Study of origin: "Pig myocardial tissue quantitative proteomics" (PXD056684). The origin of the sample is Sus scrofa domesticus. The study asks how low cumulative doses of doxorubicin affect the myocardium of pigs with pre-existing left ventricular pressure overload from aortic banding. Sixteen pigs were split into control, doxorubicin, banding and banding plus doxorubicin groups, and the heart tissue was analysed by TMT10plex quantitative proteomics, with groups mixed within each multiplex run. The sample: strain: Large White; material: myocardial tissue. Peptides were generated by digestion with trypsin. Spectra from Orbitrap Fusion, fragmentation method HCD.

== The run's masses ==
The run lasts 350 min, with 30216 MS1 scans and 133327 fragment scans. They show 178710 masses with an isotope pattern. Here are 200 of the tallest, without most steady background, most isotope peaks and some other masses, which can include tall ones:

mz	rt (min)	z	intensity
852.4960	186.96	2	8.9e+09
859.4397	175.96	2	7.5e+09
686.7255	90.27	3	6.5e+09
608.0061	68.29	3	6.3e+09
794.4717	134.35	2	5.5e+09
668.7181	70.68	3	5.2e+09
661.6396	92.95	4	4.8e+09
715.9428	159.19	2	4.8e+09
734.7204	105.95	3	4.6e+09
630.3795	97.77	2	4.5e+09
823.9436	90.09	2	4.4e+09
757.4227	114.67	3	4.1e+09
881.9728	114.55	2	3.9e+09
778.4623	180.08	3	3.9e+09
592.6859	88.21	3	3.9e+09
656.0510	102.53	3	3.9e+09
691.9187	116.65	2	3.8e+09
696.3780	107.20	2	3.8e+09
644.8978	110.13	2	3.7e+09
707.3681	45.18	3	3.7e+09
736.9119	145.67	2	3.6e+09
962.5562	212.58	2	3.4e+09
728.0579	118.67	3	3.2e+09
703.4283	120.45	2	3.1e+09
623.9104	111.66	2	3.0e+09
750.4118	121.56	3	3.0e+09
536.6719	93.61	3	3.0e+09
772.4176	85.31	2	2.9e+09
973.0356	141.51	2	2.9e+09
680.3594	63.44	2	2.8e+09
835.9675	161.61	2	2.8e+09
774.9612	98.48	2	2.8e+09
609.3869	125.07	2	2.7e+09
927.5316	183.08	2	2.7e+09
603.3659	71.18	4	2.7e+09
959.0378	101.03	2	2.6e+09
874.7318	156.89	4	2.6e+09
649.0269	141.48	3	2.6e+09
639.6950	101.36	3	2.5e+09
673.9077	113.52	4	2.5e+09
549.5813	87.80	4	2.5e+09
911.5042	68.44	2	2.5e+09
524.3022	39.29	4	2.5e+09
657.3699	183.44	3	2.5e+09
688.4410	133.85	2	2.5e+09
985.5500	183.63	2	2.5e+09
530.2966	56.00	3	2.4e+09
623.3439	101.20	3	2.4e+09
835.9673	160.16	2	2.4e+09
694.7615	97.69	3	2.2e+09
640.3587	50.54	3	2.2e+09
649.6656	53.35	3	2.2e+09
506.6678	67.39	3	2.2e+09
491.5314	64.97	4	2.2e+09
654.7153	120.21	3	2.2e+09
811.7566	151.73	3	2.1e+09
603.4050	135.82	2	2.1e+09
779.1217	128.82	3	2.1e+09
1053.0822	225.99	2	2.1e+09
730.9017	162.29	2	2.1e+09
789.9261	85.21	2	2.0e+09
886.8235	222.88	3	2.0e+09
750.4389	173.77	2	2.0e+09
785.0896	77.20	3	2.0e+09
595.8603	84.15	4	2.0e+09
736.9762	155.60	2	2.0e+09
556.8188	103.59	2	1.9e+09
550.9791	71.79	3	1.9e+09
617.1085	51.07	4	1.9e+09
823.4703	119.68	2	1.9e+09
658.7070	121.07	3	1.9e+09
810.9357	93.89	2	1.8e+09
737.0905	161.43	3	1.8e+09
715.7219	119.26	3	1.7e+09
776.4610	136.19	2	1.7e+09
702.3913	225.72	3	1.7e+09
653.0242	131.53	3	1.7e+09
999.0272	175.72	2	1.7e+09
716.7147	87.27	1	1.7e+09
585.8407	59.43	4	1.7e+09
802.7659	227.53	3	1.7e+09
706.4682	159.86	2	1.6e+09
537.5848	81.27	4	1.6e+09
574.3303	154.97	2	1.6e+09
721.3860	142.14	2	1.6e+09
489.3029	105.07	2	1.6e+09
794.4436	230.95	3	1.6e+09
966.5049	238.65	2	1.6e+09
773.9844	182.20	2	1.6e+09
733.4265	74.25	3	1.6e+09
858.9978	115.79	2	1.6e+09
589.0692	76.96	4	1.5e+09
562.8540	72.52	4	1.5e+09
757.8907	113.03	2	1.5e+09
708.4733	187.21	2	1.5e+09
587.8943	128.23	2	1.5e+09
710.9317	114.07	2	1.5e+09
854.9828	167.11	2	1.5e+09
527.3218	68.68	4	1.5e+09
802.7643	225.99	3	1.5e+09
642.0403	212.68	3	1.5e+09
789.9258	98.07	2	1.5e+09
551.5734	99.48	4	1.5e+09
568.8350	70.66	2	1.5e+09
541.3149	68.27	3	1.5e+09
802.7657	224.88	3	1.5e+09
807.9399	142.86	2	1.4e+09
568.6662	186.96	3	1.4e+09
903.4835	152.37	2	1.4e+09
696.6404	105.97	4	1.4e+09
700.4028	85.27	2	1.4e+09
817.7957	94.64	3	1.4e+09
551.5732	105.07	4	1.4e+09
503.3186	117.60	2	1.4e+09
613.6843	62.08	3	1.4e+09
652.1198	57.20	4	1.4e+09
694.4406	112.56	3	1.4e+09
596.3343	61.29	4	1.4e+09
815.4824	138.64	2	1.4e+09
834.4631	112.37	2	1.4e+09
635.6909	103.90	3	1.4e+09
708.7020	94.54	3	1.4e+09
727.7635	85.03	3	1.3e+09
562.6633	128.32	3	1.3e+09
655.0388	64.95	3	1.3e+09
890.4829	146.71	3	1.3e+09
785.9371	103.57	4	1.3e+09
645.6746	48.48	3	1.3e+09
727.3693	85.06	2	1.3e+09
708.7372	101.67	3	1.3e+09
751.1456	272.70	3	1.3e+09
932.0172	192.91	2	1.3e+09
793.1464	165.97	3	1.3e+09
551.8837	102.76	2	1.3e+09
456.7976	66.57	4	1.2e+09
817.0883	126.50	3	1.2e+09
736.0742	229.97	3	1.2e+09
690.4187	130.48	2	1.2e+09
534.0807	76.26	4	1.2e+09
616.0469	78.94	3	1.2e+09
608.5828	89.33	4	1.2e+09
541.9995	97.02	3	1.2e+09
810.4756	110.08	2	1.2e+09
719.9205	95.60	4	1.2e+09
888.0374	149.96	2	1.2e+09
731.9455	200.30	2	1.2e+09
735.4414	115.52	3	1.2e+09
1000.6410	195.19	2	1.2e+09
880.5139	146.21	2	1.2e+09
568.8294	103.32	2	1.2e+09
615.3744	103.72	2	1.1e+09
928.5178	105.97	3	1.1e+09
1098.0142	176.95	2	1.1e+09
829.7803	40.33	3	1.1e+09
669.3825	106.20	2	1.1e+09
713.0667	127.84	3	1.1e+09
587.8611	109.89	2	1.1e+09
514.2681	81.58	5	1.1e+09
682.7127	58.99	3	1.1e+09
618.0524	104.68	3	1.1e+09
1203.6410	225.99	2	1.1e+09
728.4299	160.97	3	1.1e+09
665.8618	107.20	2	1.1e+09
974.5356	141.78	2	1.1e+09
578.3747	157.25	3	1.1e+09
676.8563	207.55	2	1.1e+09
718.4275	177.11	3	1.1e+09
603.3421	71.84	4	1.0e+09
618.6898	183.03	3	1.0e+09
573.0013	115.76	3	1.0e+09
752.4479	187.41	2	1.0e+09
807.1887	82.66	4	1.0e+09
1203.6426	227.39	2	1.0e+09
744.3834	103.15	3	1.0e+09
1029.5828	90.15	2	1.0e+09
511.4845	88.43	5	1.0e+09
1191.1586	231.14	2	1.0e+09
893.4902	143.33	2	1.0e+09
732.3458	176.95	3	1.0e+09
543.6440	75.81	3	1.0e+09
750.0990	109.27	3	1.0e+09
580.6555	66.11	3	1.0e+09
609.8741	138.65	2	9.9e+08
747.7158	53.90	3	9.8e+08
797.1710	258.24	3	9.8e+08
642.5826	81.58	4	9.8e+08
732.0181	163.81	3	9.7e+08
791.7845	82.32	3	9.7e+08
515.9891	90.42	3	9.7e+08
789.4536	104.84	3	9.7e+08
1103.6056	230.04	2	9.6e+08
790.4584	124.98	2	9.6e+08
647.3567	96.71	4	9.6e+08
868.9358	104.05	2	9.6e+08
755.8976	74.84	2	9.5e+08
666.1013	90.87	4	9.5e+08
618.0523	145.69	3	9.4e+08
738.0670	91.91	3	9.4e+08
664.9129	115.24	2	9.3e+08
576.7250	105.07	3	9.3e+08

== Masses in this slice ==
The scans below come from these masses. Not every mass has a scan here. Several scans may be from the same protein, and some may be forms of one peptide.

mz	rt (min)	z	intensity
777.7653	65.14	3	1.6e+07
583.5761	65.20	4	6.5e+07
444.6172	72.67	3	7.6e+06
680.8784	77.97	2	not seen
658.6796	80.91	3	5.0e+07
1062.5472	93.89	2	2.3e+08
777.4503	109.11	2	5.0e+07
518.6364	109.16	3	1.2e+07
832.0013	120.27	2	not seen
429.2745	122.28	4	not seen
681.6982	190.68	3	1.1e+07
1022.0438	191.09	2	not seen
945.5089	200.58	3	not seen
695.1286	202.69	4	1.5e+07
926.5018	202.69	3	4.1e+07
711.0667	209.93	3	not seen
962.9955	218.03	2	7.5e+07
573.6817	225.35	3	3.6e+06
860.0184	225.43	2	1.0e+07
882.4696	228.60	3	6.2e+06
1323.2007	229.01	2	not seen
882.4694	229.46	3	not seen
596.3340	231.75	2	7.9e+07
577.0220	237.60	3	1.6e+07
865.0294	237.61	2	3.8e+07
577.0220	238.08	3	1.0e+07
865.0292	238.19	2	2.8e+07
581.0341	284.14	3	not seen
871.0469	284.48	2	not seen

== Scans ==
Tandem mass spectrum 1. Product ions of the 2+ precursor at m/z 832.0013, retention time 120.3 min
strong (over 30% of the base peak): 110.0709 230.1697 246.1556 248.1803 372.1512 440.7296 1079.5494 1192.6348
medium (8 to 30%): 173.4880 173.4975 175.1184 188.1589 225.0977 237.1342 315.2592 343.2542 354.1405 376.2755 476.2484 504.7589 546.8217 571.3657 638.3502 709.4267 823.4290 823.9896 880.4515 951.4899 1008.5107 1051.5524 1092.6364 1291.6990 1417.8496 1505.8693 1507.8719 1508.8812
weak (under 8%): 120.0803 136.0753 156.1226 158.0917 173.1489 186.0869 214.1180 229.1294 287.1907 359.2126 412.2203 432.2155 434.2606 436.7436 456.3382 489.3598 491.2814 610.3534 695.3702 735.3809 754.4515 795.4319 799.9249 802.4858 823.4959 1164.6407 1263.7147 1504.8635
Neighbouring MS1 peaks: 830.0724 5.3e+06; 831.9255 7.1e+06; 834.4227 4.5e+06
Rank 1: (+229.16)-LLDK(+229.16)FVQDAR
Match probability: 99%
Protein: Serpin domain-containing protein (A0A8D0S8K0)
Ions assigned: immonium F at 120.0803, y1-NH3+ at 158.0917, y1+ at 175.1184, y2-NH3+ at 229.1294, cleaved tag at 230.1697, y2+ at 246.1556, a1+ at 315.2592, b1+ at 343.2542, b2+ at 456.3382, y7++ at 546.8217, b3+ at 571.3657, b8++ at 709.4267, y6+ at 735.3809, y7+ at 1092.6364, b8+ at 1417.8496

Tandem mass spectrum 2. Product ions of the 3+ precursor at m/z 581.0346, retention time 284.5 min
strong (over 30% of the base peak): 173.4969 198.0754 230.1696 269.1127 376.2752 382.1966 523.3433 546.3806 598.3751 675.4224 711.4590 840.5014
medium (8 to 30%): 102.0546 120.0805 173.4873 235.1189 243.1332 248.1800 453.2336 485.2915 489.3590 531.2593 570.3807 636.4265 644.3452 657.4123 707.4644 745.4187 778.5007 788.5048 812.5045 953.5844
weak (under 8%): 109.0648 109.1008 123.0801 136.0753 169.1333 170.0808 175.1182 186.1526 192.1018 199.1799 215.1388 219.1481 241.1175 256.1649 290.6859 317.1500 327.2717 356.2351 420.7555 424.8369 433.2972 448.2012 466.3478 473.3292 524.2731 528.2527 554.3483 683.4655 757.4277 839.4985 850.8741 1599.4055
Rank 1: (+229.16)-GPTLIELLEGLK(+229.16)
Match probability: 99%
Protein: a variant or close relative of Serpin domain-containing protein (A0A8D0S8K0)
Ions assigned: immonium E at 102.0546, internal TL at 215.1388, cleaved tag at 230.1696, internal IE at 243.1332, y1+ at 376.2752, b3+ at 485.2915, y2+ at 489.3590, y3+ at 546.3806, a4+ at 570.3807, b4+ at 598.3751, y4-H2O+ at 657.4123, y4+ at 675.4224, a5+ at 683.4655, b5+ at 711.4590, y5+ at 788.5048, a6+ at 812.5045, b6+ at 840.5014, b7+ at 953.5844

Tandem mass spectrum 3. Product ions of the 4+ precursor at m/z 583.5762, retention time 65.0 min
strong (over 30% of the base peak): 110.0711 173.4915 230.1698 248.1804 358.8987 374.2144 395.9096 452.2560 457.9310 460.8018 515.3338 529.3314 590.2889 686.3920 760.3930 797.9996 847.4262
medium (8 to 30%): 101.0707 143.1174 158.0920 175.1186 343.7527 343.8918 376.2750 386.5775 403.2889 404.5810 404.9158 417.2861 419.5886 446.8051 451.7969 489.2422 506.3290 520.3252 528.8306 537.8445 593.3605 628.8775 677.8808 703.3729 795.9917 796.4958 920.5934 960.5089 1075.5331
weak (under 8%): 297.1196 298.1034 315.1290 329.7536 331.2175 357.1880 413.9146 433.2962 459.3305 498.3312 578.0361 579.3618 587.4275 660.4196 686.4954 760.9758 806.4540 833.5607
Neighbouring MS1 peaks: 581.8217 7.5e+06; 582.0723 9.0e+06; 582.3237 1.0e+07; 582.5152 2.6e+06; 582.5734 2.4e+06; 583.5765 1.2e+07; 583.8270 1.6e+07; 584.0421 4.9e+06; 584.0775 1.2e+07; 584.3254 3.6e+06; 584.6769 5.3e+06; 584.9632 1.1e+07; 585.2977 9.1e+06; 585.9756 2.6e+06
Rank 1: (+229.16)-K(+229.16)VFSHQADLSGITDQAR
Match probability: 99%
Protein: Serpin domain-containing protein (A0A8D0S8K0)
Ions assigned: immonium Q at 101.0707, immonium H at 110.0711, y1-NH3+ at 158.0920, y1+ at 175.1186, cleaved tag at 230.1698, internal QAD at 315.1290, b2++ at 343.7527, y3-NH3+ at 357.1880, y3+ at 374.2144, b6+++ at 395.9096, b3++ at 417.2861, b7+++ at 419.5886, b4-H2O++ at 451.7969, b8+++ at 457.9310, b4++ at 460.8018, y4+ at 489.2422, b5-H2O++ at 520.3252, b5++ at 529.3314, b1+ at 587.4275, y5+ at 590.2889, b6++ at 593.3605, b7++ at 628.8775, b8-NH3++ at 677.8808, b8++ at 686.3920, b2+ at 686.4954, y6+ at 703.3729, y7+ at 760.3930, b11-NH3++ at 806.4540, b3+ at 833.5607, y8+ at 847.4262, b4+ at 920.5934, y9+ at 960.5089, y10+ at 1075.5331

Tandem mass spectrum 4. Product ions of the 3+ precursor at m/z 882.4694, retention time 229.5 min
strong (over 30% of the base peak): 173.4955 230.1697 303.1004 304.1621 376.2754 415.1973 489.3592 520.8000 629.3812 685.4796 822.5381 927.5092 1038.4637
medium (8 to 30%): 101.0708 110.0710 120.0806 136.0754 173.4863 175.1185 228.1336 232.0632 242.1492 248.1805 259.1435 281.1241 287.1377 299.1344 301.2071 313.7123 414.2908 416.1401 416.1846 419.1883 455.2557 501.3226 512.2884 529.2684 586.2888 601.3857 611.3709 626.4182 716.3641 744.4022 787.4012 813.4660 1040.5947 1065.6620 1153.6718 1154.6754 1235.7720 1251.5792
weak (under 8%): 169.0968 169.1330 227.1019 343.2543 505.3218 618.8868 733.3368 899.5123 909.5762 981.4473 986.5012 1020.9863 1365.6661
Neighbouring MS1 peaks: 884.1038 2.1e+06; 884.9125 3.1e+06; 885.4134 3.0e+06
Rank 1: (+229.16)-ALSQPSNLLQLNVGNAMFVDER
Match probability: 99%
Protein: Serpin domain-containing protein (A0A8D0S8K0)
Ions assigned: immonium Q at 101.0708, immonium F at 120.0806, y1+ at 175.1185, cleaved tag at 230.1697, internal PSN-H2O at 281.1241, y2-NH3+ at 287.1377, internal PSN at 299.1344, b1+ at 301.2071, y2+ at 304.1621, b2+ at 414.2908, y3+ at 419.1883, b3+ at 501.3226, a4+ at 601.3857, b4-H2O+ at 611.3709, b4+ at 629.3812, b6+ at 813.4660, a7+ at 899.5123, b7+ at 927.5092, y8+ at 981.4473, y9+ at 1038.4637, b8+ at 1040.5947, b9+ at 1153.6718, b9+ 13C at 1154.6754, y11+ at 1251.5792

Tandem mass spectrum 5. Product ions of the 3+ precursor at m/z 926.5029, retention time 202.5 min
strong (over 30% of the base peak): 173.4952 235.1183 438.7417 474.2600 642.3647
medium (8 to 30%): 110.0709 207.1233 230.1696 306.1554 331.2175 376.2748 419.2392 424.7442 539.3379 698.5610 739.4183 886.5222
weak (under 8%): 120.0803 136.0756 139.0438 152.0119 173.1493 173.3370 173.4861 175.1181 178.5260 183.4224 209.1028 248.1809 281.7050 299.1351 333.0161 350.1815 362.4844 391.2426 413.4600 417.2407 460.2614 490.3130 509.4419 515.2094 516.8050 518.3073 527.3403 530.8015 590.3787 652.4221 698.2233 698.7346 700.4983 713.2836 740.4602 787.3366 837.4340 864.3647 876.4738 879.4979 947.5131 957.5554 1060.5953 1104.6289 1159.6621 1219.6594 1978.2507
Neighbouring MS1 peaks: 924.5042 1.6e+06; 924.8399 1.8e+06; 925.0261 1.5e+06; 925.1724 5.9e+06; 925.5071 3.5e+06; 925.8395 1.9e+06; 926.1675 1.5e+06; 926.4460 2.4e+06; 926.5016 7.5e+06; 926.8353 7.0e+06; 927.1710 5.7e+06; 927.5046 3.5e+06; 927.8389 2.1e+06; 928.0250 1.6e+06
Rank 1: (+229.16)-TPVDPHAIVPSNTDFAFSLYK(+229.16)
Match probability: 99%
Protein: Serpin domain-containing protein (A0A8D0S8K0)
Ions assigned: immonium H at 110.0709, immonium F at 120.0803, immonium Y at 136.0756, internal PH-CO at 207.1233, internal HA at 209.1028, cleaved tag at 230.1696, internal PH at 235.1183, internal PSN at 299.1351, internal PHA at 306.1554, b1+ at 331.2175, y1+ at 376.2748, internal PHAI at 419.2392, b6++ at 438.7417, b7++ at 474.2600, internal PSNTD at 515.2094, internal PHAIV at 518.3073, b3+ at 527.3403, b8++ at 530.8015, y2+ at 539.3379, b4+ at 642.3647, y3+ at 652.4221, b5+ at 739.4183, b14++ at 837.4340, b6+ at 876.4738, y5+ at 886.5222, b7+ at 947.5131, y6+ at 957.5554, b8+ at 1060.5953, y7+ at 1104.6289, b9+ at 1159.6621, y8+ at 1219.6594

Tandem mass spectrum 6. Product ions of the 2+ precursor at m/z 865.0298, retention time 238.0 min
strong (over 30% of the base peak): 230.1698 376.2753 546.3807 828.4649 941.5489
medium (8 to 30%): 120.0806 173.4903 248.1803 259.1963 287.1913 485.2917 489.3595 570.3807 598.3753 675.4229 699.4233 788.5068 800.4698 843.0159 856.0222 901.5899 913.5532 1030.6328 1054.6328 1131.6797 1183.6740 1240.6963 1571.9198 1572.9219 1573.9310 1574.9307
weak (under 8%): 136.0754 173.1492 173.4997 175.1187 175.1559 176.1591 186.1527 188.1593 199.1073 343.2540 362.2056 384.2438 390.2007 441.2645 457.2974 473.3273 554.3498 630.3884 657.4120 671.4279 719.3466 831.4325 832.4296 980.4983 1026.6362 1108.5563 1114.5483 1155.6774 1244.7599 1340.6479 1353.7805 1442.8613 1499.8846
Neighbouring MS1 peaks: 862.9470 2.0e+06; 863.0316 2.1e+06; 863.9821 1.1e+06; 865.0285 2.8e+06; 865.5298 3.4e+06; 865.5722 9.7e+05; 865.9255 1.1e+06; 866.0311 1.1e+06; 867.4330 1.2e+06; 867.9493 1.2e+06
Rank 1: (+229.16)-GPTLTELLEGLK(+229.16)
Match probability: 99%
Protein: Serpin domain-containing protein (A0A8D0S8K0)
Ions assigned: internal PT at 199.1073, cleaved tag at 230.1698, a1+ at 259.1963, b1+ at 287.1913, y1+ at 376.2753, b2+ at 384.2438, a3+ at 457.2974, b3+ at 485.2917, y2+ at 489.3595, y3+ at 546.3807, a4+ at 570.3807, b4+ at 598.3753, y4-H2O+ at 657.4120, a5+ at 671.4279, y4+ at 675.4229, b5+ at 699.4233, y5+ at 788.5068, a6+ at 800.4698, b6+ at 828.4649, p-H2O++ at 856.0222, y6+ at 901.5899, a7+ at 913.5532, b7+ at 941.5489, a8+ at 1026.6362, y7+ at 1030.6328, b8+ at 1054.6328, y8+ at 1131.6797, a9+ at 1155.6774, b9+ at 1183.6740, b10+ at 1240.6963, y9+ at 1244.7599, b11+ at 1353.7805, y11+ at 1442.8613

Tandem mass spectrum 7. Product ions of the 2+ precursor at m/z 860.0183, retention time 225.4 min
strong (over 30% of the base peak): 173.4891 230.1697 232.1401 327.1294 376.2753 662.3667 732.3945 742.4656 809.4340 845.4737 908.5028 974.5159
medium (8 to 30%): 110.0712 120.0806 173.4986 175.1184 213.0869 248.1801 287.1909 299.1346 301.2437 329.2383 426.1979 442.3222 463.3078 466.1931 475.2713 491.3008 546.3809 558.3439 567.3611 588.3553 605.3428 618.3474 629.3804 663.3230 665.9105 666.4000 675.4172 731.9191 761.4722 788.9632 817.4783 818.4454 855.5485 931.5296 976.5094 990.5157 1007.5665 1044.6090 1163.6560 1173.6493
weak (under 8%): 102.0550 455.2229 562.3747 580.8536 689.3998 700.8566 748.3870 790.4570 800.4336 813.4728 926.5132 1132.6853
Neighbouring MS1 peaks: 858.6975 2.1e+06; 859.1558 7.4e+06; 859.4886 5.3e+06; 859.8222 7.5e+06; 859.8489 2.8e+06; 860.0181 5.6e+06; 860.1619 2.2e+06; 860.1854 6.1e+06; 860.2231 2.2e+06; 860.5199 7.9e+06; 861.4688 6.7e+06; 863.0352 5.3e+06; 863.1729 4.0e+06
Rank 1: (+229.16)-GSTLTELLEGLK(+229.16)
Match probability: 99%
Protein: a variant or close relative of Serpin domain-containing protein (A0A8D0S8K0)
Ions assigned: immonium E at 102.0550, cleaved tag at 230.1697, b1+ at 287.1909, y1+ at 376.2753, b3+ at 475.2713, y3+ at 546.3809, b4+ at 588.3553, y4+ at 675.4172, b5+ at 689.3998, b6-H2O+ at 800.4336, b6+ at 818.4454, b7+ at 931.5296, b8+ at 1044.6090, b9+ at 1173.6493
Likely co-fragmented peptide: (+229.16)-GM(+15.99)SLNLEPDNVGVVVFGNDK(+229.16), charge 3, m/z 860.12; its peaks: y2+ at 491.3008, y3+ at 605.3428, y4+ at 662.3667, b5+ at 748.3870, y5+ at 809.4340, y6+ at 908.5028, b7+ at 990.5157, y7+ at 1007.5665, y9+ at 1163.6560

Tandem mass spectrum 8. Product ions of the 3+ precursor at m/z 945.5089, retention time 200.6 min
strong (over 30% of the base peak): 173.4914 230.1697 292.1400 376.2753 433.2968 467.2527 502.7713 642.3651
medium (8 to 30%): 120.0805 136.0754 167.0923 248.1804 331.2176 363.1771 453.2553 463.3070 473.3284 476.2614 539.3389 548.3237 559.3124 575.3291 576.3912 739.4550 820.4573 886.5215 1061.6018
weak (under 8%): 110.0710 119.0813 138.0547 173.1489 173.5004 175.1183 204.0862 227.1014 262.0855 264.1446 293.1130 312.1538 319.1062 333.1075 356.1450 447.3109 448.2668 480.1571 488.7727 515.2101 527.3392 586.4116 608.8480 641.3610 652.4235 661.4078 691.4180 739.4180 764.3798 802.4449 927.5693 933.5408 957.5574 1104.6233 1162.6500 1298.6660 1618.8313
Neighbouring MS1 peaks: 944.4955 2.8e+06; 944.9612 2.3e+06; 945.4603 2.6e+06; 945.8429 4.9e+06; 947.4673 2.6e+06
Against scan 5, the neutral mass is about 57.02 Da heavier. The peaks in common include scan 5's b4+, b5+, y1+, y2+, y3+, y5+, y6+ and y7+. Moved by the same mass, divided by the ion's charge: scan 5's b6++ to 467.2527, b7++ to 502.7713, b8++ to 559.3124.
Rank 1: (+229.16)-TPVDPH(+57.02)AIVPSNTDFAFSLYK(+229.16)
Match probability: 90%
Protein: Serpin domain-containing protein (A0A8D0S8K0)
Ions assigned: immonium H at 110.0710, immonium F at 120.0805, immonium Y at 136.0754, cleaved tag at 230.1697, internal PH(+57.02)-CO at 264.1446, internal PH(+57.02) at 292.1400, internal PVD at 312.1538, b1+ at 331.2176, internal PH(+57.02)A at 363.1771, y1+ at 376.2753, b6++ at 467.2527, internal PH(+57.02)AI at 476.2614, b7++ at 502.7713, internal PSNTD at 515.2101, b3+ at 527.3392, y2+ at 539.3389, b8++ at 559.3124, internal PH(+57.02)AIV at 575.3291, b9++ at 608.8480, b4+ at 642.3651, y3+ at 652.4235, b5+ at 739.4180, y4+ at 739.4550, y5+ at 886.5215, y6+ at 957.5574, y7+ at 1104.6233, y12+ at 1618.8313

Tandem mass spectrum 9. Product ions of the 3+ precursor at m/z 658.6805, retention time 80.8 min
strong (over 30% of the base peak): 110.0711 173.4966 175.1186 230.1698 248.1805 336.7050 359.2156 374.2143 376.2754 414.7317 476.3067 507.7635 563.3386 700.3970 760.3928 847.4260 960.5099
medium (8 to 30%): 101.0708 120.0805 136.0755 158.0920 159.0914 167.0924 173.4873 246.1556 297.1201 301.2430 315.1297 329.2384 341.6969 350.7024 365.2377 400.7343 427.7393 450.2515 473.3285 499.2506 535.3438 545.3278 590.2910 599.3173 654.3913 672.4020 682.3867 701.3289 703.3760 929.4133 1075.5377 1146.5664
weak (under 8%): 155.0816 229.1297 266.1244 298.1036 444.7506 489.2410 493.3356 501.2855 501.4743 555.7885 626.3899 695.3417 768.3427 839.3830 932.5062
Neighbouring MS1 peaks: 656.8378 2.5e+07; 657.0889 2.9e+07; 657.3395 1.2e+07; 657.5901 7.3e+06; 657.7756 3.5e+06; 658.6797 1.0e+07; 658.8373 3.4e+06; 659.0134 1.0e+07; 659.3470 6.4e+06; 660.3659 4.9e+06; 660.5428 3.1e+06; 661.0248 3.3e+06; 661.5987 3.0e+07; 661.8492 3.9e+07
Against scan 3, the neutral mass is about 357.26 Da lighter. Shared peaks include that scan's y3+, y4+, y5+, y6+, y7+, y8+, y9+ and y10+. Shifted by that mass, divided by the ion's charge: scan 3's b2+ to 329.2384 (b1+ here), b3+ to 476.3067 (b2+ here), b4+ to 563.3386 (b3+ here), b5++ to 350.7024 (b4++ here), b6++ to 414.7317 (b5++ here).
Rank 1: (+229.16)-VFSHQADLSGITDQAR
Match probability: 99%
Protein: Serpin domain-containing protein (A0A8D0S8K0)
Ions assigned: immonium Q at 101.0708, immonium H at 110.0711, immonium F at 120.0805, y1-NH3+ at 158.0920, y1+ at 175.1186, y2-NH3+ at 229.1297, cleaved tag at 230.1698, y2+ at 246.1556, internal HQ at 266.1244, a1+ at 301.2430, internal QAD at 315.1297, b1+ at 329.2384, b4-H2O++ at 341.6969, b4++ at 350.7024, y3+ at 374.2143, b5++ at 414.7317, b6++ at 450.2515, b2+ at 476.3067, y4+ at 489.2410, b7-NH3++ at 499.2506, b7++ at 507.7635, a3+ at 535.3438, b3-H2O+ at 545.3278, b8-NH3++ at 555.7885, b3+ at 563.3386, y5+ at 590.2910, a4+ at 672.4020, b4-H2O+ at 682.3867, b4+ at 700.3970, y6+ at 703.3760, y7+ at 760.3928, y8+ at 847.4260, y9+ at 960.5099, y10+ at 1075.5377, y11+ at 1146.5664

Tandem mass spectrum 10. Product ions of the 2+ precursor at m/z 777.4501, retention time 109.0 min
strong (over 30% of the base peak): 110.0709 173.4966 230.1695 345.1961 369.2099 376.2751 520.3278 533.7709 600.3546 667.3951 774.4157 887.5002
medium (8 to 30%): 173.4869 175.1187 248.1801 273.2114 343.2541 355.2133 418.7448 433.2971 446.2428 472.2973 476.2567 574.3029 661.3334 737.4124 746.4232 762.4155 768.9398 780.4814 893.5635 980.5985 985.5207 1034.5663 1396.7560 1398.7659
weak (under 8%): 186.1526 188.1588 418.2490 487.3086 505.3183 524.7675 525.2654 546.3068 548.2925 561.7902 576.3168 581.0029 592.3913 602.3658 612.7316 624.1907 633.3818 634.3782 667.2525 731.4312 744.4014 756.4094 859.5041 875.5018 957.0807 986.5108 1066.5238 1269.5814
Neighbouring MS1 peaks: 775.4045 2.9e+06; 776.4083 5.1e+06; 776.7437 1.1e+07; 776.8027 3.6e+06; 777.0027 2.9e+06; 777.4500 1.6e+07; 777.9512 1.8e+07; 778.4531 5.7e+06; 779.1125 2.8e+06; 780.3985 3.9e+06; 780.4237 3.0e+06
Rank 1: (+229.16)-DTQSIIFSGK(+229.16)
Match probability: 50%
Also possible: (+229.16)-DTQSILFSGK(+229.16) (50%)
Protein: Serpin domain-containing protein (A0A8D0S8K0)
Ions assigned (top candidate): cleaved tag at 230.1695, b1+ at 345.1961, y1+ at 376.2751, a2+ at 418.2490, y2+ at 433.2971, b2+ at 446.2428, y3+ at 520.3278, a3+ at 546.3068, b3+ at 574.3029, b4+ at 661.3334, y4+ at 667.3951, a5+ at 746.4232, b5-H2O+ at 756.4094, p-NH3++ at 768.9398, b5+ at 774.4157, y5+ at 780.4814, a6+ at 859.5041, b6+ at 887.5002, y6+ at 893.5635, y7+ at 980.5985, b7+ at 1034.5663
Likely co-fragmented peptide: (+229.16)-LEQHVDDLEGSLEQEK(+229.16), charge 3, m/z 776.41; its peaks: b2+ at 472.2973, y2+ at 505.3183, b3+ at 600.3546, b4+ at 737.4124, y4+ at 762.4155, y5+ at 875.5018

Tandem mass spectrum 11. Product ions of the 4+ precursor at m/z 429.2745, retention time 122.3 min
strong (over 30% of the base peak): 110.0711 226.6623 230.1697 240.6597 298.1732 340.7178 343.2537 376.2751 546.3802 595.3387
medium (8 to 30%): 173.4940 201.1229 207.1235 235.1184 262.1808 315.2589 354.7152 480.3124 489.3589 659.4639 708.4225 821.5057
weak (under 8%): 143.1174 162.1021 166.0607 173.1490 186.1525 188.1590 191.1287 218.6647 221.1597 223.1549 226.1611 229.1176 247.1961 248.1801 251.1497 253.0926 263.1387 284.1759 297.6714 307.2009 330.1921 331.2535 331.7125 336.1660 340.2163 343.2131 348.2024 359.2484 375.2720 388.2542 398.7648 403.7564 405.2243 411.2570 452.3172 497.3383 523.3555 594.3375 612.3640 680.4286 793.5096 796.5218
Rank 1: (+229.16)-LHDILPHLGIK(+229.16)
Match probability: 99%
Protein: Serpin domain-containing protein (A0A8D0S8K0)
Ions assigned: immonium H at 110.0711, internal DI-CO at 201.1229, internal PH-CO at 207.1235, internal HL-CO at 223.1549, internal DI at 229.1176, cleaved tag at 230.1697, internal PH at 235.1184, b2++ at 240.6597, internal HL at 251.1497, internal HD at 253.0926, b3++ at 298.1732, a1+ at 315.2589, b1+ at 343.2537, internal LPH at 348.2024, b4++ at 354.7152, y1-NH3+ at 359.2484, y1+ at 376.2751, y5++ at 398.7648, internal PHLG at 405.2243, b5++ at 411.2570, a2+ at 452.3172, b2+ at 480.3124, y2+ at 489.3589, y3+ at 546.3802, b3+ at 595.3387, y4+ at 659.4639, a4+ at 680.4286, b4+ at 708.4225, a5+ at 793.5096, y5+ at 796.5218, b5+ at 821.5057

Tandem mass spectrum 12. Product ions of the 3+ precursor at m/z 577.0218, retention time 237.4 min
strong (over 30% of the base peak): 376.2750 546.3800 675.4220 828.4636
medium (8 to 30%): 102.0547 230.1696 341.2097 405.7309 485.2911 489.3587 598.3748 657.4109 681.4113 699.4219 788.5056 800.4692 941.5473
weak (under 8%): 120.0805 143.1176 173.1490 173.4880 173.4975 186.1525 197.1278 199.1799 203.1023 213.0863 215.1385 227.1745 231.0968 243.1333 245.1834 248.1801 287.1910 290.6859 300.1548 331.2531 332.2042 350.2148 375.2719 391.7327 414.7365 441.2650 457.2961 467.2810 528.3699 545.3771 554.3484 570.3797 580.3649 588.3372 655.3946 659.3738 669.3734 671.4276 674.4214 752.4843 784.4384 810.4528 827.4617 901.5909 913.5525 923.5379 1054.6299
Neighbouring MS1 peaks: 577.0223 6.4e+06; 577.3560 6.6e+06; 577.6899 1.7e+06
The same neutral mass as scan 6, in a different charge state. Shared peaks include scan 6's b7+, b8+, y1+, y2+, y3+, y4+, y5+ and y6+.
Rank 1: (+229.16)-GPTLTELLEGLK(+229.16)
Match probability: 99%
Protein: Serpin domain-containing protein (A0A8D0S8K0)
Ions assigned: immonium E at 102.0547, internal TL-H2O at 197.1278, internal LL-CO at 199.1799, internal TE-CO at 203.1023, internal TE-H2O at 213.0863, internal TL at 215.1385, internal LL at 227.1745, cleaved tag at 230.1696, internal TE at 231.0968, internal EL at 243.1333, y2++ at 245.1834, b1+ at 287.1910, internal LEG at 300.1548, y1+ at 376.2750, a3+ at 457.2961, b3-H2O+ at 467.2810, b3+ at 485.2911, y2+ at 489.3587, y3-H2O+ at 528.3699, y3+ at 546.3800, a4+ at 570.3797, b4-H2O+ at 580.3649, b4+ at 598.3748, y4-H2O+ at 657.4109, a5+ at 671.4276, y4+ at 675.4220, b5-H2O+ at 681.4113, b5+ at 699.4219, y5+ at 788.5056, a6+ at 800.4692, b6-H2O+ at 810.4528, b6+ at 828.4636, y6+ at 901.5909, a7+ at 913.5525, b7-H2O+ at 923.5379, b7+ at 941.5473, b8+ at 1054.6299

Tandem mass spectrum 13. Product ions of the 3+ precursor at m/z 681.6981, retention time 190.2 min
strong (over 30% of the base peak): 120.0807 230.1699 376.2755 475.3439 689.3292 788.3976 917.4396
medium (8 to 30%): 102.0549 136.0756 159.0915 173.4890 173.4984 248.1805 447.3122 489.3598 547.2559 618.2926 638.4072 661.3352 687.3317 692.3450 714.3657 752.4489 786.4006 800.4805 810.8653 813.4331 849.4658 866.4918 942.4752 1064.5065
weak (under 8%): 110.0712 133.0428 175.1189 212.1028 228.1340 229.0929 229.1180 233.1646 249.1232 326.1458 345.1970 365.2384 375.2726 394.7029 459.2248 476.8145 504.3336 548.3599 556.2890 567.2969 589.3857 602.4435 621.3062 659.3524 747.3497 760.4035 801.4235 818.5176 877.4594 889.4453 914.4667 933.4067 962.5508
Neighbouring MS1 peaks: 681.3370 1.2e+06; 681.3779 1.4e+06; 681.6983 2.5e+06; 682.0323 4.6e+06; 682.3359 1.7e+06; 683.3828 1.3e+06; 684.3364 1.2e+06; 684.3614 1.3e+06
Rank 1: (+229.16)-DSDAAVEFINNYVK(+229.16)
Match probability: 99%
Protein: Serpin domain-containing protein (A0A8D0S8K0)
Ions assigned: immonium E at 102.0549, immonium F at 120.0807, immonium Y at 136.0756, internal IN at 228.1340, internal NN at 229.0929, internal VE at 229.1180, cleaved tag at 230.1699, b1+ at 345.1970, y1+ at 376.2755, y2+ at 475.3439, b3+ at 547.2559, b4+ at 618.2926, y3+ at 638.4072, a5+ at 661.3352, b5+ at 689.3292, y4+ at 752.4489, a6+ at 760.4035, b6+ at 788.3976, y5-NH3+ at 849.4658, y5+ at 866.4918, a7+ at 889.4453, b7+ at 917.4396, y6-NH3+ at 962.5508, b8+ at 1064.5065

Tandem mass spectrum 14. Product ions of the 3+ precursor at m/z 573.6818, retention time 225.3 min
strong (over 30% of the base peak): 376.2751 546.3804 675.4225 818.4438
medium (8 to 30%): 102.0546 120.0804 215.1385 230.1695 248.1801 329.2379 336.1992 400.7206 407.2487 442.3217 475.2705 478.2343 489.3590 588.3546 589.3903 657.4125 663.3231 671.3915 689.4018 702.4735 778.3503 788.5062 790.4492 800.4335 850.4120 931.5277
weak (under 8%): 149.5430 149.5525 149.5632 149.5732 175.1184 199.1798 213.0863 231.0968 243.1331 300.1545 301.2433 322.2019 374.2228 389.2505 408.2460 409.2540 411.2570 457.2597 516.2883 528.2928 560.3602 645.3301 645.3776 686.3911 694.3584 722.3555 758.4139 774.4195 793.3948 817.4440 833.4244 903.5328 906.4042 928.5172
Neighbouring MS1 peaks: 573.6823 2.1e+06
Same neutral mass as scan 7, at another charge and at about the same time. Recurring here: that scan's b3+, b4+, b5+, b6+, b7+, y1+, y3+ and y4+.
Rank 1: (+229.16)-GSTLTELLEGLK(+229.16)
Match probability: 99%
Protein: a variant or close relative of Serpin domain-containing protein (A0A8D0S8K0)
Ions assigned: immonium E at 102.0546, internal TE-H2O at 213.0863, internal TL at 215.1385, cleaved tag at 230.1695, internal TE at 231.0968, internal EL at 243.1331, internal LEG at 300.1545, b2+ at 374.2228, y1+ at 376.2751, b3-H2O+ at 457.2597, b3+ at 475.2705, y2+ at 489.3590, y3+ at 546.3804, a4+ at 560.3602, b4+ at 588.3546, y4-H2O+ at 657.4125, b5-H2O+ at 671.3915, y4+ at 675.4225, b5+ at 689.4018, y5+ at 788.5062, a6+ at 790.4492, b6-H2O+ at 800.4335, b6+ at 818.4438, a7+ at 903.5328, b7+ at 931.5277

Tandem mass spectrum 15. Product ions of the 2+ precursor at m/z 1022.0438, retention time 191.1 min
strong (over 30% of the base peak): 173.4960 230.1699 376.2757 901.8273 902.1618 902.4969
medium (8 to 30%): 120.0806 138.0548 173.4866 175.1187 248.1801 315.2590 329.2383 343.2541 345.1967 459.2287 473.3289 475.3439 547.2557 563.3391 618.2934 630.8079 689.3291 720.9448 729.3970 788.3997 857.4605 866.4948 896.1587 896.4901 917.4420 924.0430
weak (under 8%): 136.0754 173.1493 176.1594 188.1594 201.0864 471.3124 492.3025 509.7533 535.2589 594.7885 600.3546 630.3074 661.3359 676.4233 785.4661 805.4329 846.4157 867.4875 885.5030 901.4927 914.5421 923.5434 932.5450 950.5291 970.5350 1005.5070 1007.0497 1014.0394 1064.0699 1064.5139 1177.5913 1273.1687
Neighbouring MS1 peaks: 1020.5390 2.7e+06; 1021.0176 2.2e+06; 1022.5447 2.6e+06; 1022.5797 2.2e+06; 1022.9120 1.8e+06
Same neutral mass as scan 13, in a different charge state. The peaks in common include scan 13's b4+, b5+, b6+, b7+, b8+, y1+, y2+ and y5+.
Rank 1: (+229.16)-DSDAAVEFINNYVK(+229.16)
Match probability: 99%
Protein: Serpin domain-containing protein (A0A8D0S8K0)
Ions assigned: immonium F at 120.0806, immonium Y at 136.0754, cleaved tag at 230.1699, b1+ at 345.1967, y1+ at 376.2757, y2+ at 475.3439, b3+ at 547.2557, b4+ at 618.2934, a5+ at 661.3359, b5+ at 689.3291, b6+ at 788.3997, y5+ at 866.4948, b7+ at 917.4420, b8+ at 1064.5139, b9+ at 1177.5913

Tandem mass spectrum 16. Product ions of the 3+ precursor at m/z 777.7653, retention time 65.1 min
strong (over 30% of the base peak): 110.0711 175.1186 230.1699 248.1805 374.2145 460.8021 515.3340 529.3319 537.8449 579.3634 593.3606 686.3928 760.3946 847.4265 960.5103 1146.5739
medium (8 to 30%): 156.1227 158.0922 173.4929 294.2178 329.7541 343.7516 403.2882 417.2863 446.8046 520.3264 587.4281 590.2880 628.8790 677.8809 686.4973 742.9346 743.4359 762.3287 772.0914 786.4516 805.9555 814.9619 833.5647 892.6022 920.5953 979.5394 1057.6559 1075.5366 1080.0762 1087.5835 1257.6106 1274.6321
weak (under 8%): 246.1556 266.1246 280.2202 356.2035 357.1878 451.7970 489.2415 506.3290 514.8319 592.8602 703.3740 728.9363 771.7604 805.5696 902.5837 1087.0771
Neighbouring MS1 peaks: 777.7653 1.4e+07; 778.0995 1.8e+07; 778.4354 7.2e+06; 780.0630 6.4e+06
Same neutral mass as scan 3, at another charge and at about the same time. The peaks in common include scan 3's y3+, y4+, y5+, y6+, y7+, y8+, y9+ and y10+.
Rank 1: (+229.16)-K(+229.16)VFSHQADLSGITDQAR
Match probability: 99%
Protein: Serpin domain-containing protein (A0A8D0S8K0)
Ions assigned: immonium H at 110.0711, y1-NH3+ at 158.0922, y1+ at 175.1186, cleaved tag at 230.1699, y2+ at 246.1556, internal HQ at 266.1246, b1++ at 294.2178, b2++ at 343.7516, y3-H2O+ at 356.2035, y3-NH3+ at 357.1878, y3+ at 374.2145, b3++ at 417.2863, b4-H2O++ at 451.7970, b4++ at 460.8021, y4+ at 489.2415, b5-H2O++ at 520.3264, b5++ at 529.3319, b1+ at 587.4281, y5+ at 590.2880, b6++ at 593.3606, b7++ at 628.8790, b8-NH3++ at 677.8809, b8++ at 686.3928, b2+ at 686.4973, y6+ at 703.3740, b9++ at 742.9346, b9++ 13C at 743.4359, y7+ at 760.3946, p-H2O+++ at 771.7604, p-NH3+++ at 772.0914, b10++ at 786.4516, a3+ at 805.5696, b11-H2O++ at 805.9555, b11++ at 814.9619, b3+ at 833.5647, y8+ at 847.4265, a4+ at 892.6022, b4-H2O+ at 902.5837, b4+ at 920.5953, y9+ at 960.5103, b14++ at 979.5394, b5+ at 1057.6559, y10+ at 1075.5366, y11+ at 1146.5739, y12-NH3+ at 1257.6106, y12+ at 1274.6321

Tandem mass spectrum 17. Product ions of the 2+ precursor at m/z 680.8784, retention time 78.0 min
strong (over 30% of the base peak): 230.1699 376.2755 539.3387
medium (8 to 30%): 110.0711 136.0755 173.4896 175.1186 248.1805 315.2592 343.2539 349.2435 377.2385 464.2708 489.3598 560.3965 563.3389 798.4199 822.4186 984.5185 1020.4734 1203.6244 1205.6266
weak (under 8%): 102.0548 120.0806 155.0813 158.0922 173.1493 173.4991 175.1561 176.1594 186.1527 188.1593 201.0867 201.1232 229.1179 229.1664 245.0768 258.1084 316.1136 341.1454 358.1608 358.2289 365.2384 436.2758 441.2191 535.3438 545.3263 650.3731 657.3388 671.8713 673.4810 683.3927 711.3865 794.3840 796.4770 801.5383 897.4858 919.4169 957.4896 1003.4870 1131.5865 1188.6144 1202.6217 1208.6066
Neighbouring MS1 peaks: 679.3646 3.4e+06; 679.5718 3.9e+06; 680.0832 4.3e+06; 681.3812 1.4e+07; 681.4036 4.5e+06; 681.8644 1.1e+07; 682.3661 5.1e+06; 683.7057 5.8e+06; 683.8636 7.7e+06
Rank 1: (+229.16)-FSVSGDYK(+229.16)
Match probability: 99%
Protein: Serpin domain-containing protein (A0A8D0S8K0)
Ions assigned: immonium F at 120.0806, immonium Y at 136.0755, cleaved tag at 230.1699, a1+ at 349.2435, y1+ at 376.2755, b1+ at 377.2385, a2+ at 436.2758, b2+ at 464.2708, a3+ at 535.3438, y2+ at 539.3387, b3-H2O+ at 545.3263, b3+ at 563.3389, b4+ at 650.3731, p-H2O++ at 671.8713, y4+ at 711.3865, y5+ at 798.4199, b6+ at 822.4186, y6+ at 897.4858, y7+ at 984.5185
Likely co-fragmented peptide: (+229.16)-LPENLYNDR, charge 2, m/z 681.86; its peaks: y1+ at 175.1186, b4+ at 683.3927, y6+ at 794.3840, b5+ at 796.4770, y8+ at 1020.4734, b8+ at 1188.6144

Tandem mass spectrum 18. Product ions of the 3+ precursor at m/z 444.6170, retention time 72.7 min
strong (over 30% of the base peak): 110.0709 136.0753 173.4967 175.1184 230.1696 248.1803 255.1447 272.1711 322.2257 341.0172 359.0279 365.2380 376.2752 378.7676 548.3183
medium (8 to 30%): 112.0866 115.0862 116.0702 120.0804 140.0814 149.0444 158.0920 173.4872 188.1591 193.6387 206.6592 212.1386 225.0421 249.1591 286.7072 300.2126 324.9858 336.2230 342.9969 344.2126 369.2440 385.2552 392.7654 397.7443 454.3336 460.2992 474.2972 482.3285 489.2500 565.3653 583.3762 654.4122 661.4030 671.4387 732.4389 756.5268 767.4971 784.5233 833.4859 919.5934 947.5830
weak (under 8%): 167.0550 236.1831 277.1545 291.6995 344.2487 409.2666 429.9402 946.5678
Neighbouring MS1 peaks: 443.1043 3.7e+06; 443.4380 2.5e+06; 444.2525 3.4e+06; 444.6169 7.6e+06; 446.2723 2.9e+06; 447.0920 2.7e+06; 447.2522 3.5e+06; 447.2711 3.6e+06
Rank 1: (+229.16)-RITALYLPR
Match probability: 99%
Protein: a variant or close relative of Serpin domain-containing protein (A0A8D0S8K0)
Ions assigned: immonium R-NH3 at 112.0866, immonium Y at 136.0753, y1-NH3+ at 158.0920, y1+ at 175.1184, b1++ at 193.6387, cleaved tag at 230.1696, internal LY-CO at 249.1591, y2-NH3+ at 255.1447, y2+ at 272.1711, internal LY at 277.1545, b3-H2O++ at 291.6995, b4++ at 336.2230, y3+ at 385.2552, b5++ at 392.7654, b6++ at 474.2972, b2-NH3+ at 482.3285, y4+ at 548.3183, b3-NH3+ at 583.3762, b4-NH3+ at 654.4122, y5+ at 661.4030, b4+ at 671.4387, y6+ at 732.4389, a5+ at 756.5268, b5-NH3+ at 767.4971, b5+ at 784.5233, y7+ at 833.4859, a6+ at 919.5934, y8+ at 946.5678, b6+ at 947.5830

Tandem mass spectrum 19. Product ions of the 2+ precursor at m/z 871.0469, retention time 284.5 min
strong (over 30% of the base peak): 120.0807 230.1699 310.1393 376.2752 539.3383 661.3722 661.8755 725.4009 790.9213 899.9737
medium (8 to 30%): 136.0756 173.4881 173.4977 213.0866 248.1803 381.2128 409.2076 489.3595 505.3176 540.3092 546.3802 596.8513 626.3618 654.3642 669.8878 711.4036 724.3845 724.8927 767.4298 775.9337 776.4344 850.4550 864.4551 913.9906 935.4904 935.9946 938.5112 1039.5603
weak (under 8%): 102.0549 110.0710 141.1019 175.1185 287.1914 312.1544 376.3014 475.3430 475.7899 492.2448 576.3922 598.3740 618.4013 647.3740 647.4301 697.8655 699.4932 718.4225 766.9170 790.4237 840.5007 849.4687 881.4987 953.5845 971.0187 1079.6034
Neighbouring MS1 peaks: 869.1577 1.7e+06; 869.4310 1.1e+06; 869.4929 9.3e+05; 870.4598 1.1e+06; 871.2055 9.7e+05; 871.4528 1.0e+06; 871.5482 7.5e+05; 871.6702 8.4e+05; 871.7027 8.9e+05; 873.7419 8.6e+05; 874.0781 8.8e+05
Same neutral mass as scan 2, at another charge and at about the same time. Recurring here: scan 2's b4+, b6+, b7+, y1+, y2+ and y3+.
Rank 1: (+229.16)-GPTLIELLEGLK(+229.16)
Match probability: 90%
Protein: a variant or close relative of Serpin domain-containing protein (A0A8D0S8K0)
Ions assigned: immonium E at 102.0549, cleaved tag at 230.1699, b1+ at 287.1914, y1+ at 376.2752, y2+ at 489.3595, y3+ at 546.3802, b4+ at 598.3740, b6+ at 840.5007, b7+ at 953.5845

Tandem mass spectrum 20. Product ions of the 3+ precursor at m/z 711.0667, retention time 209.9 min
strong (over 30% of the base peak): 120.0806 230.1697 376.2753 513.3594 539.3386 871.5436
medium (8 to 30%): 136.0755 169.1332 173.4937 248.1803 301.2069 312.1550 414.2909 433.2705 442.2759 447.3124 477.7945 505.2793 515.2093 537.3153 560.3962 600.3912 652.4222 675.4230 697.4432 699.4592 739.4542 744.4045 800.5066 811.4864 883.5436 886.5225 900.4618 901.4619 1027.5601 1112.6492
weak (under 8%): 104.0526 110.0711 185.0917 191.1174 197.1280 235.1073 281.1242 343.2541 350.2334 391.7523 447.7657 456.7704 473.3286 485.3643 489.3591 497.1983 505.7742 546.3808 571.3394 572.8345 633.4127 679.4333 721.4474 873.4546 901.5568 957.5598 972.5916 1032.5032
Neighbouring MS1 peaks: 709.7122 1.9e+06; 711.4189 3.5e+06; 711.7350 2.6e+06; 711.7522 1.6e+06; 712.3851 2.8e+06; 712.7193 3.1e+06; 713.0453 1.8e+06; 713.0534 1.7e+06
Against scan 5, the neutral mass is about 646.31 Da lighter. Recurring here: that scan's y1+, y2+, y3+, y5+ and y6+. Shifted by that mass: scan 5's b7+ to 301.2069 (b1+ here), b8+ to 414.2909 (b2+ here), b9+ to 513.3594 (b3+ here).
Rank 1: (+229.16)-AIVPSNTDFAFSLYK(+229.16)
Match probability: 99%
Protein: Serpin domain-containing protein (A0A8D0S8K0)
Ions assigned: immonium F at 120.0806, immonium Y at 136.0755, internal VP-CO at 169.1332, internal PS at 185.0917, internal VP at 197.1280, cleaved tag at 230.1697, internal FS at 235.1073, b1+ at 301.2069, y1+ at 376.2753, b2+ at 414.2909, a3+ at 485.3643, b3+ at 513.3594, internal PSNTD at 515.2093, y2+ at 539.3386, y3+ at 652.4222, b5-H2O+ at 679.4333, b5+ at 697.4432, y4-H2O+ at 721.4474, y4+ at 739.4542, b6+ at 811.4864, y5+ at 886.5225, y6+ at 957.5598, b8+ at 1027.5601

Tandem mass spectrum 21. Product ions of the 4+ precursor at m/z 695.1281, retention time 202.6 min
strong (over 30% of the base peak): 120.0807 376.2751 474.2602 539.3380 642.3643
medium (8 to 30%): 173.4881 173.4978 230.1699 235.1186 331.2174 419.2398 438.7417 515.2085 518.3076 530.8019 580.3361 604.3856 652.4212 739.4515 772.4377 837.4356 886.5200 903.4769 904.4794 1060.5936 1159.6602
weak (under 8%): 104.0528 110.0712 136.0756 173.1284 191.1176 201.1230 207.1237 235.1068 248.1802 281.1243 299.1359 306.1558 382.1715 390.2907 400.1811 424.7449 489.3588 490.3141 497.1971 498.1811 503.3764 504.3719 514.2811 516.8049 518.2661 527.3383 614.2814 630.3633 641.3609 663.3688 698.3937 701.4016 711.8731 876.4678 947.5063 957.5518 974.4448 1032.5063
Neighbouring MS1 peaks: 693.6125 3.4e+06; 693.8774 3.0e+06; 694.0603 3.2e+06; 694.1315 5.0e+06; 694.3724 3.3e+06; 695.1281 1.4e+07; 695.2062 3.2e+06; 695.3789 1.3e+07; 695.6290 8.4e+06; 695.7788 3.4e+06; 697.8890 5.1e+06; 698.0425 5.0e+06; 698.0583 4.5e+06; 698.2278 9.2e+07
The same neutral mass as scan 5, in a different charge state and at about the same time. Shared peaks include scan 5's b8++, b9+, b14++, y1+, y2+, y3+, y5+ and y6+.
Rank 1: (+229.16)-TPVDPHAIVPSNTDFAFSLYK(+229.16)
Match probability: 99%
Protein: Serpin domain-containing protein (A0A8D0S8K0)
Ions assigned: immonium H at 110.0712, immonium F at 120.0807, immonium Y at 136.0756, internal SL-CO at 173.1284, internal SL at 201.1230, internal PH-CO at 207.1237, cleaved tag at 230.1699, internal FS at 235.1068, internal PH at 235.1186, internal PSN-H2O at 281.1243, internal PSN at 299.1359, internal PHA at 306.1558, b1+ at 331.2174, y1+ at 376.2751, internal PSNT at 400.1811, internal PHAI at 419.2398, b6++ at 438.7417, b7++ at 474.2602, internal PSNTD at 515.2085, internal PHAIV at 518.3076, b3+ at 527.3383, b8++ at 530.8019, y2+ at 539.3380, b9++ at 580.3361, b4+ at 642.3643, y3+ at 652.4212, b11-H2O++ at 663.3688, y4+ at 739.4515, b14++ at 837.4356, b6+ at 876.4678, y5+ at 886.5200, b7+ at 947.5063, y6+ at 957.5518, b8+ at 1060.5936, b9+ at 1159.6602

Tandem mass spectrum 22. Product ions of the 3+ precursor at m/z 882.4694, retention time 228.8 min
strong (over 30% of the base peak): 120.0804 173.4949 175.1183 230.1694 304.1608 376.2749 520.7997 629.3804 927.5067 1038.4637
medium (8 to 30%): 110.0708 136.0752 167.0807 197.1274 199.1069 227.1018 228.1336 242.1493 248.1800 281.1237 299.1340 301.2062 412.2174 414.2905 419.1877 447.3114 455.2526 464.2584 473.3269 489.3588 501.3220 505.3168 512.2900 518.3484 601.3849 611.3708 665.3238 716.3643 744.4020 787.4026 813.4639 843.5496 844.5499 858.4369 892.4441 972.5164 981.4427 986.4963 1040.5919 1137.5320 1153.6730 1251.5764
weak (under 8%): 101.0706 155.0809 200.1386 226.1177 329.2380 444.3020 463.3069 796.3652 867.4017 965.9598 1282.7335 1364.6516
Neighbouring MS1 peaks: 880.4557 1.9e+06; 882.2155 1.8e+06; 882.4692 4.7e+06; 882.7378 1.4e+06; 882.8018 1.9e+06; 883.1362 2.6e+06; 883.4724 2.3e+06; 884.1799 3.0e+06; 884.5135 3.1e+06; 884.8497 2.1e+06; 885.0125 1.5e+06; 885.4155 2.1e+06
Same precursor as scan 4. Shared peaks include scan 4's b8+, b9+, y1+, y2+, y3+, y8+, y9+ and y11+.
Rank 1: (+229.16)-ALSQPSNLLQLNVGNAMFVDER
Match probability: 99%
Protein: Serpin domain-containing protein (A0A8D0S8K0)
Ions assigned: immonium Q at 101.0706, immonium F at 120.0804, y1+ at 175.1183, internal NL-CO at 200.1386, internal QP at 226.1177, internal NL at 228.1336, cleaved tag at 230.1694, internal LQ at 242.1493, internal PSN-H2O at 281.1237, internal PSN at 299.1340, b1+ at 301.2062, y2+ at 304.1608, internal PSNL at 412.2174, b2+ at 414.2905, y3+ at 419.1877, a3+ at 473.3269, b3+ at 501.3220, a4+ at 601.3849, b4-H2O+ at 611.3708, b4+ at 629.3804, y5+ at 665.3238, y6+ at 796.3652, b6+ at 813.4639, y7+ at 867.4017, b7+ at 927.5067, y8+ at 981.4427, y9+ at 1038.4637, b8+ at 1040.5919, y10+ at 1137.5320, b9+ at 1153.6730, y11+ at 1251.5764, y12+ at 1364.6516

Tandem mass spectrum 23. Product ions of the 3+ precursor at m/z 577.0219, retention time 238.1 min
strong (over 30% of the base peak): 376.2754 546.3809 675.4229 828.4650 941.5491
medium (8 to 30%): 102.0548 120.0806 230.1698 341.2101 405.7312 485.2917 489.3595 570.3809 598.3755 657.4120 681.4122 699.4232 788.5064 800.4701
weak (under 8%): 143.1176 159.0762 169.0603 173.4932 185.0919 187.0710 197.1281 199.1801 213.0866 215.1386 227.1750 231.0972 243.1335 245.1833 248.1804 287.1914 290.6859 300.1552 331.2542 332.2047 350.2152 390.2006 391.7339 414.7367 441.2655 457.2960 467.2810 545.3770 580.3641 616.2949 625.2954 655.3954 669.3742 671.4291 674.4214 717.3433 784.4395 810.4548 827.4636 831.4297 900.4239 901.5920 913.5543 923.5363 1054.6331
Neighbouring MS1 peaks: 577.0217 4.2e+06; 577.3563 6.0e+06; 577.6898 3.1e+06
The same precursor as scan 12. Recurring here: scan 12's b8+, y1+, y2+, y2++, y3+, y4+, y5+ and y6+.
Rank 1: (+229.16)-GPTLTELLEGLK(+229.16)
Match probability: 99%
Protein: Serpin domain-containing protein (A0A8D0S8K0)
Ions assigned: immonium E at 102.0548, internal EG-CO at 159.0762, internal EG-H2O at 169.0603, internal EG at 187.0710, internal TL-H2O at 197.1281, internal LL-CO at 199.1801, internal TE-H2O at 213.0866, internal TL at 215.1386, internal LL at 227.1750, cleaved tag at 230.1698, internal TE at 231.0972, internal EL at 243.1335, y2++ at 245.1833, b1+ at 287.1914, internal LEG at 300.1552, y1+ at 376.2754, a3+ at 457.2960, b3-H2O+ at 467.2810, b3+ at 485.2917, y2+ at 489.3595, y3+ at 546.3809, a4+ at 570.3809, b4-H2O+ at 580.3641, b4+ at 598.3755, y4-H2O+ at 657.4120, a5+ at 671.4291, y4+ at 675.4229, b5-H2O+ at 681.4122, b5+ at 699.4232, y5+ at 788.5064, a6+ at 800.4701, b6-H2O+ at 810.4548, b6+ at 828.4650, y6+ at 901.5920, a7+ at 913.5543, b7-H2O+ at 923.5363, b7+ at 941.5491, b8+ at 1054.6331

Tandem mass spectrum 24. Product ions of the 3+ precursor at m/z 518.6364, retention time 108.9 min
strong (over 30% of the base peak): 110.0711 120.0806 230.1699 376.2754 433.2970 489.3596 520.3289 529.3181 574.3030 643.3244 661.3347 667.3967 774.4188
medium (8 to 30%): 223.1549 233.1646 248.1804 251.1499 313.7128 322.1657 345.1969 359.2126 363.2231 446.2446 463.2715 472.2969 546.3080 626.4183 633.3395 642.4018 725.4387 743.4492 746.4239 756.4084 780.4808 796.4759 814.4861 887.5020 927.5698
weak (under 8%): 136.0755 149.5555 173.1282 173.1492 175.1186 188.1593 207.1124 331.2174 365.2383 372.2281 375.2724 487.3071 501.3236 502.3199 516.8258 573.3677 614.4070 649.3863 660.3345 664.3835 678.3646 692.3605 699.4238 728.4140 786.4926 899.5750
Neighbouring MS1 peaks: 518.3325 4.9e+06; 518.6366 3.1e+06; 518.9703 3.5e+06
Rank 1: (+229.16)-DTQSIIFSGK(+229.16)
Match probability: 50%
Also possible: (+229.16)-DTQSILFSGK(+229.16) (50%)
Protein: Serpin domain-containing protein (A0A8D0S8K0)
Ions assigned (top candidate): immonium F at 120.0806, cleaved tag at 230.1699, b1+ at 345.1969, y1+ at 376.2754, y2+ at 433.2970, b2+ at 446.2446, y3-H2O+ at 502.3199, y3+ at 520.3289, a3+ at 546.3080, b3+ at 574.3030, a4+ at 633.3395, b4-H2O+ at 643.3244, y4-H2O+ at 649.3863, b4+ at 661.3347, y4+ at 667.3967, a5+ at 746.4239, b5-H2O+ at 756.4084, b5+ at 774.4188, y5+ at 780.4808, b6+ at 887.5020
Likely co-fragmented peptide: (+229.16)-ELGITALHIK(+229.16), charge 3, m/z 518.33; its peaks: b2+ at 472.2969, y2+ at 489.3596, b3+ at 529.3181, y3+ at 626.4183, b4+ at 642.4018, b5+ at 743.4492, b6+ at 814.4861, b7+ at 927.5698

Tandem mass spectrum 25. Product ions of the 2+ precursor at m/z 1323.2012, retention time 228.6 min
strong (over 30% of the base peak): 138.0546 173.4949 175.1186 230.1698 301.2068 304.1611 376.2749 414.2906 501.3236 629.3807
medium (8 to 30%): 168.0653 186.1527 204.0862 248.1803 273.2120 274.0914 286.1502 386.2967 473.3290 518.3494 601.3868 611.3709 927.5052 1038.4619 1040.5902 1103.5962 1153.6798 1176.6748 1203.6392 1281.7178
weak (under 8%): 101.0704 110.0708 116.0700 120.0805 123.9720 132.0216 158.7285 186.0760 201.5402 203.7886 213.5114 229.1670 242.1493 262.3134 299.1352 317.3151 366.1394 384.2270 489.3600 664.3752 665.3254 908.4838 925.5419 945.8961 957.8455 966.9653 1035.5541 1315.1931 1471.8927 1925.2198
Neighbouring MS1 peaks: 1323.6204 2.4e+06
The same neutral mass as scan 4, in a different charge state. Shared peaks include that scan's b3+, b4+, b7+, b8+, b9+, y1+, y2+ and y9+.
Rank 1: (+229.16)-ALSQPSNLLQLNVGNAMFVDER
Match probability: 99%
Protein: Serpin domain-containing protein (A0A8D0S8K0)
Ions assigned: immonium Q at 101.0704, immonium F at 120.0805, y1+ at 175.1186, cleaved tag at 230.1698, internal LQ at 242.1493, a1+ at 273.2120, y2-H2O+ at 286.1502, internal PSN at 299.1352, b1+ at 301.2068, y2+ at 304.1611, a2+ at 386.2967, b2+ at 414.2906, a3+ at 473.3290, b3+ at 501.3236, a4+ at 601.3868, b4-H2O+ at 611.3709, b4+ at 629.3807, y5+ at 665.3254, b7+ at 927.5052, y9+ at 1038.4619, b8+ at 1040.5902, b9+ at 1153.6798

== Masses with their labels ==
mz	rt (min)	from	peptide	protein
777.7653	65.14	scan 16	(+229.16)-K(+229.16)VFSHQADLSGITDQAR	Serpin domain-containing protein (A0A8D0S8K0)
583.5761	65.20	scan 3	(+229.16)-K(+229.16)VFSHQADLSGITDQAR	Serpin domain-containing protein (A0A8D0S8K0)
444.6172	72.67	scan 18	(+229.16)-RITALYLPR	a variant or close relative of Serpin domain-containing protein (A0A8D0S8K0)
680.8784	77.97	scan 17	(+229.16)-FSVSGDYK(+229.16)	Serpin domain-containing protein (A0A8D0S8K0)
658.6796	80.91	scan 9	(+229.16)-VFSHQADLSGITDQAR	Serpin domain-containing protein (A0A8D0S8K0)
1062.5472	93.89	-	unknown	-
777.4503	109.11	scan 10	(+229.16)-DTQSIIFSGK(+229.16) (I or L uncertain)	Serpin domain-containing protein (A0A8D0S8K0)
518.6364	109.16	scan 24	(+229.16)-DTQSIIFSGK(+229.16) (I or L uncertain)	Serpin domain-containing protein (A0A8D0S8K0)
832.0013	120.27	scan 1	(+229.16)-LLDK(+229.16)FVQDAR	Serpin domain-containing protein (A0A8D0S8K0)
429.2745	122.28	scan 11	(+229.16)-LHDILPHLGIK(+229.16)	Serpin domain-containing protein (A0A8D0S8K0)
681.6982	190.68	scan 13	(+229.16)-DSDAAVEFINNYVK(+229.16)	Serpin domain-containing protein (A0A8D0S8K0)
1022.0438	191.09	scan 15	(+229.16)-DSDAAVEFINNYVK(+229.16)	Serpin domain-containing protein (A0A8D0S8K0)
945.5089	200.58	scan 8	(+229.16)-TPVDPH(+57.02)AIVPSNTDFAFSLYK(+229.16)	Serpin domain-containing protein (A0A8D0S8K0)
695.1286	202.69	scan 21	(+229.16)-TPVDPHAIVPSNTDFAFSLYK(+229.16)	Serpin domain-containing protein (A0A8D0S8K0)
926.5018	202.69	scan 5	(+229.16)-TPVDPHAIVPSNTDFAFSLYK(+229.16)	Serpin domain-containing protein (A0A8D0S8K0)
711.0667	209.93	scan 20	(+229.16)-AIVPSNTDFAFSLYK(+229.16)	Serpin domain-containing protein (A0A8D0S8K0)
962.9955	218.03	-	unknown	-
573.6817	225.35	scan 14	(+229.16)-GSTLTELLEGLK(+229.16)	a variant or close relative of Serpin domain-containing protein (A0A8D0S8K0)
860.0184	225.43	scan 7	(+229.16)-GSTLTELLEGLK(+229.16)	a variant or close relative of Serpin domain-containing protein (A0A8D0S8K0)
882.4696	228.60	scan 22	(+229.16)-ALSQPSNLLQLNVGNAMFVDER	Serpin domain-containing protein (A0A8D0S8K0)
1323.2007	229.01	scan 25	(+229.16)-ALSQPSNLLQLNVGNAMFVDER	Serpin domain-containing protein (A0A8D0S8K0)
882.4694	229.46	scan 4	(+229.16)-ALSQPSNLLQLNVGNAMFVDER	Serpin domain-containing protein (A0A8D0S8K0)
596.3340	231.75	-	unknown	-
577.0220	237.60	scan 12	(+229.16)-GPTLTELLEGLK(+229.16)	Serpin domain-containing protein (A0A8D0S8K0)
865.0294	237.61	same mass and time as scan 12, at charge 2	(+229.16)-GPTLTELLEGLK(+229.16)	Serpin domain-containing protein (A0A8D0S8K0)
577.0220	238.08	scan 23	(+229.16)-GPTLTELLEGLK(+229.16)	Serpin domain-containing protein (A0A8D0S8K0)
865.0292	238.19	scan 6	(+229.16)-GPTLTELLEGLK(+229.16)	Serpin domain-containing protein (A0A8D0S8K0)
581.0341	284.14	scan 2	(+229.16)-GPTLIELLEGLK(+229.16)	a variant or close relative of Serpin domain-containing protein (A0A8D0S8K0)
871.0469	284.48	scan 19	(+229.16)-GPTLIELLEGLK(+229.16)	a variant or close relative of Serpin domain-containing protein (A0A8D0S8K0)

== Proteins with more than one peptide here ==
- Scans 1, 2, 3, 4, 5, 6, 7, 8, 9, 10, 11, 12, 13, 14, 15, 16, 17, 18, 19, 20, 21, 22, 23, 24 and 25: 14 peptides of Serpin domain-containing protein (A0A8D0S8K0) or of its close relatives.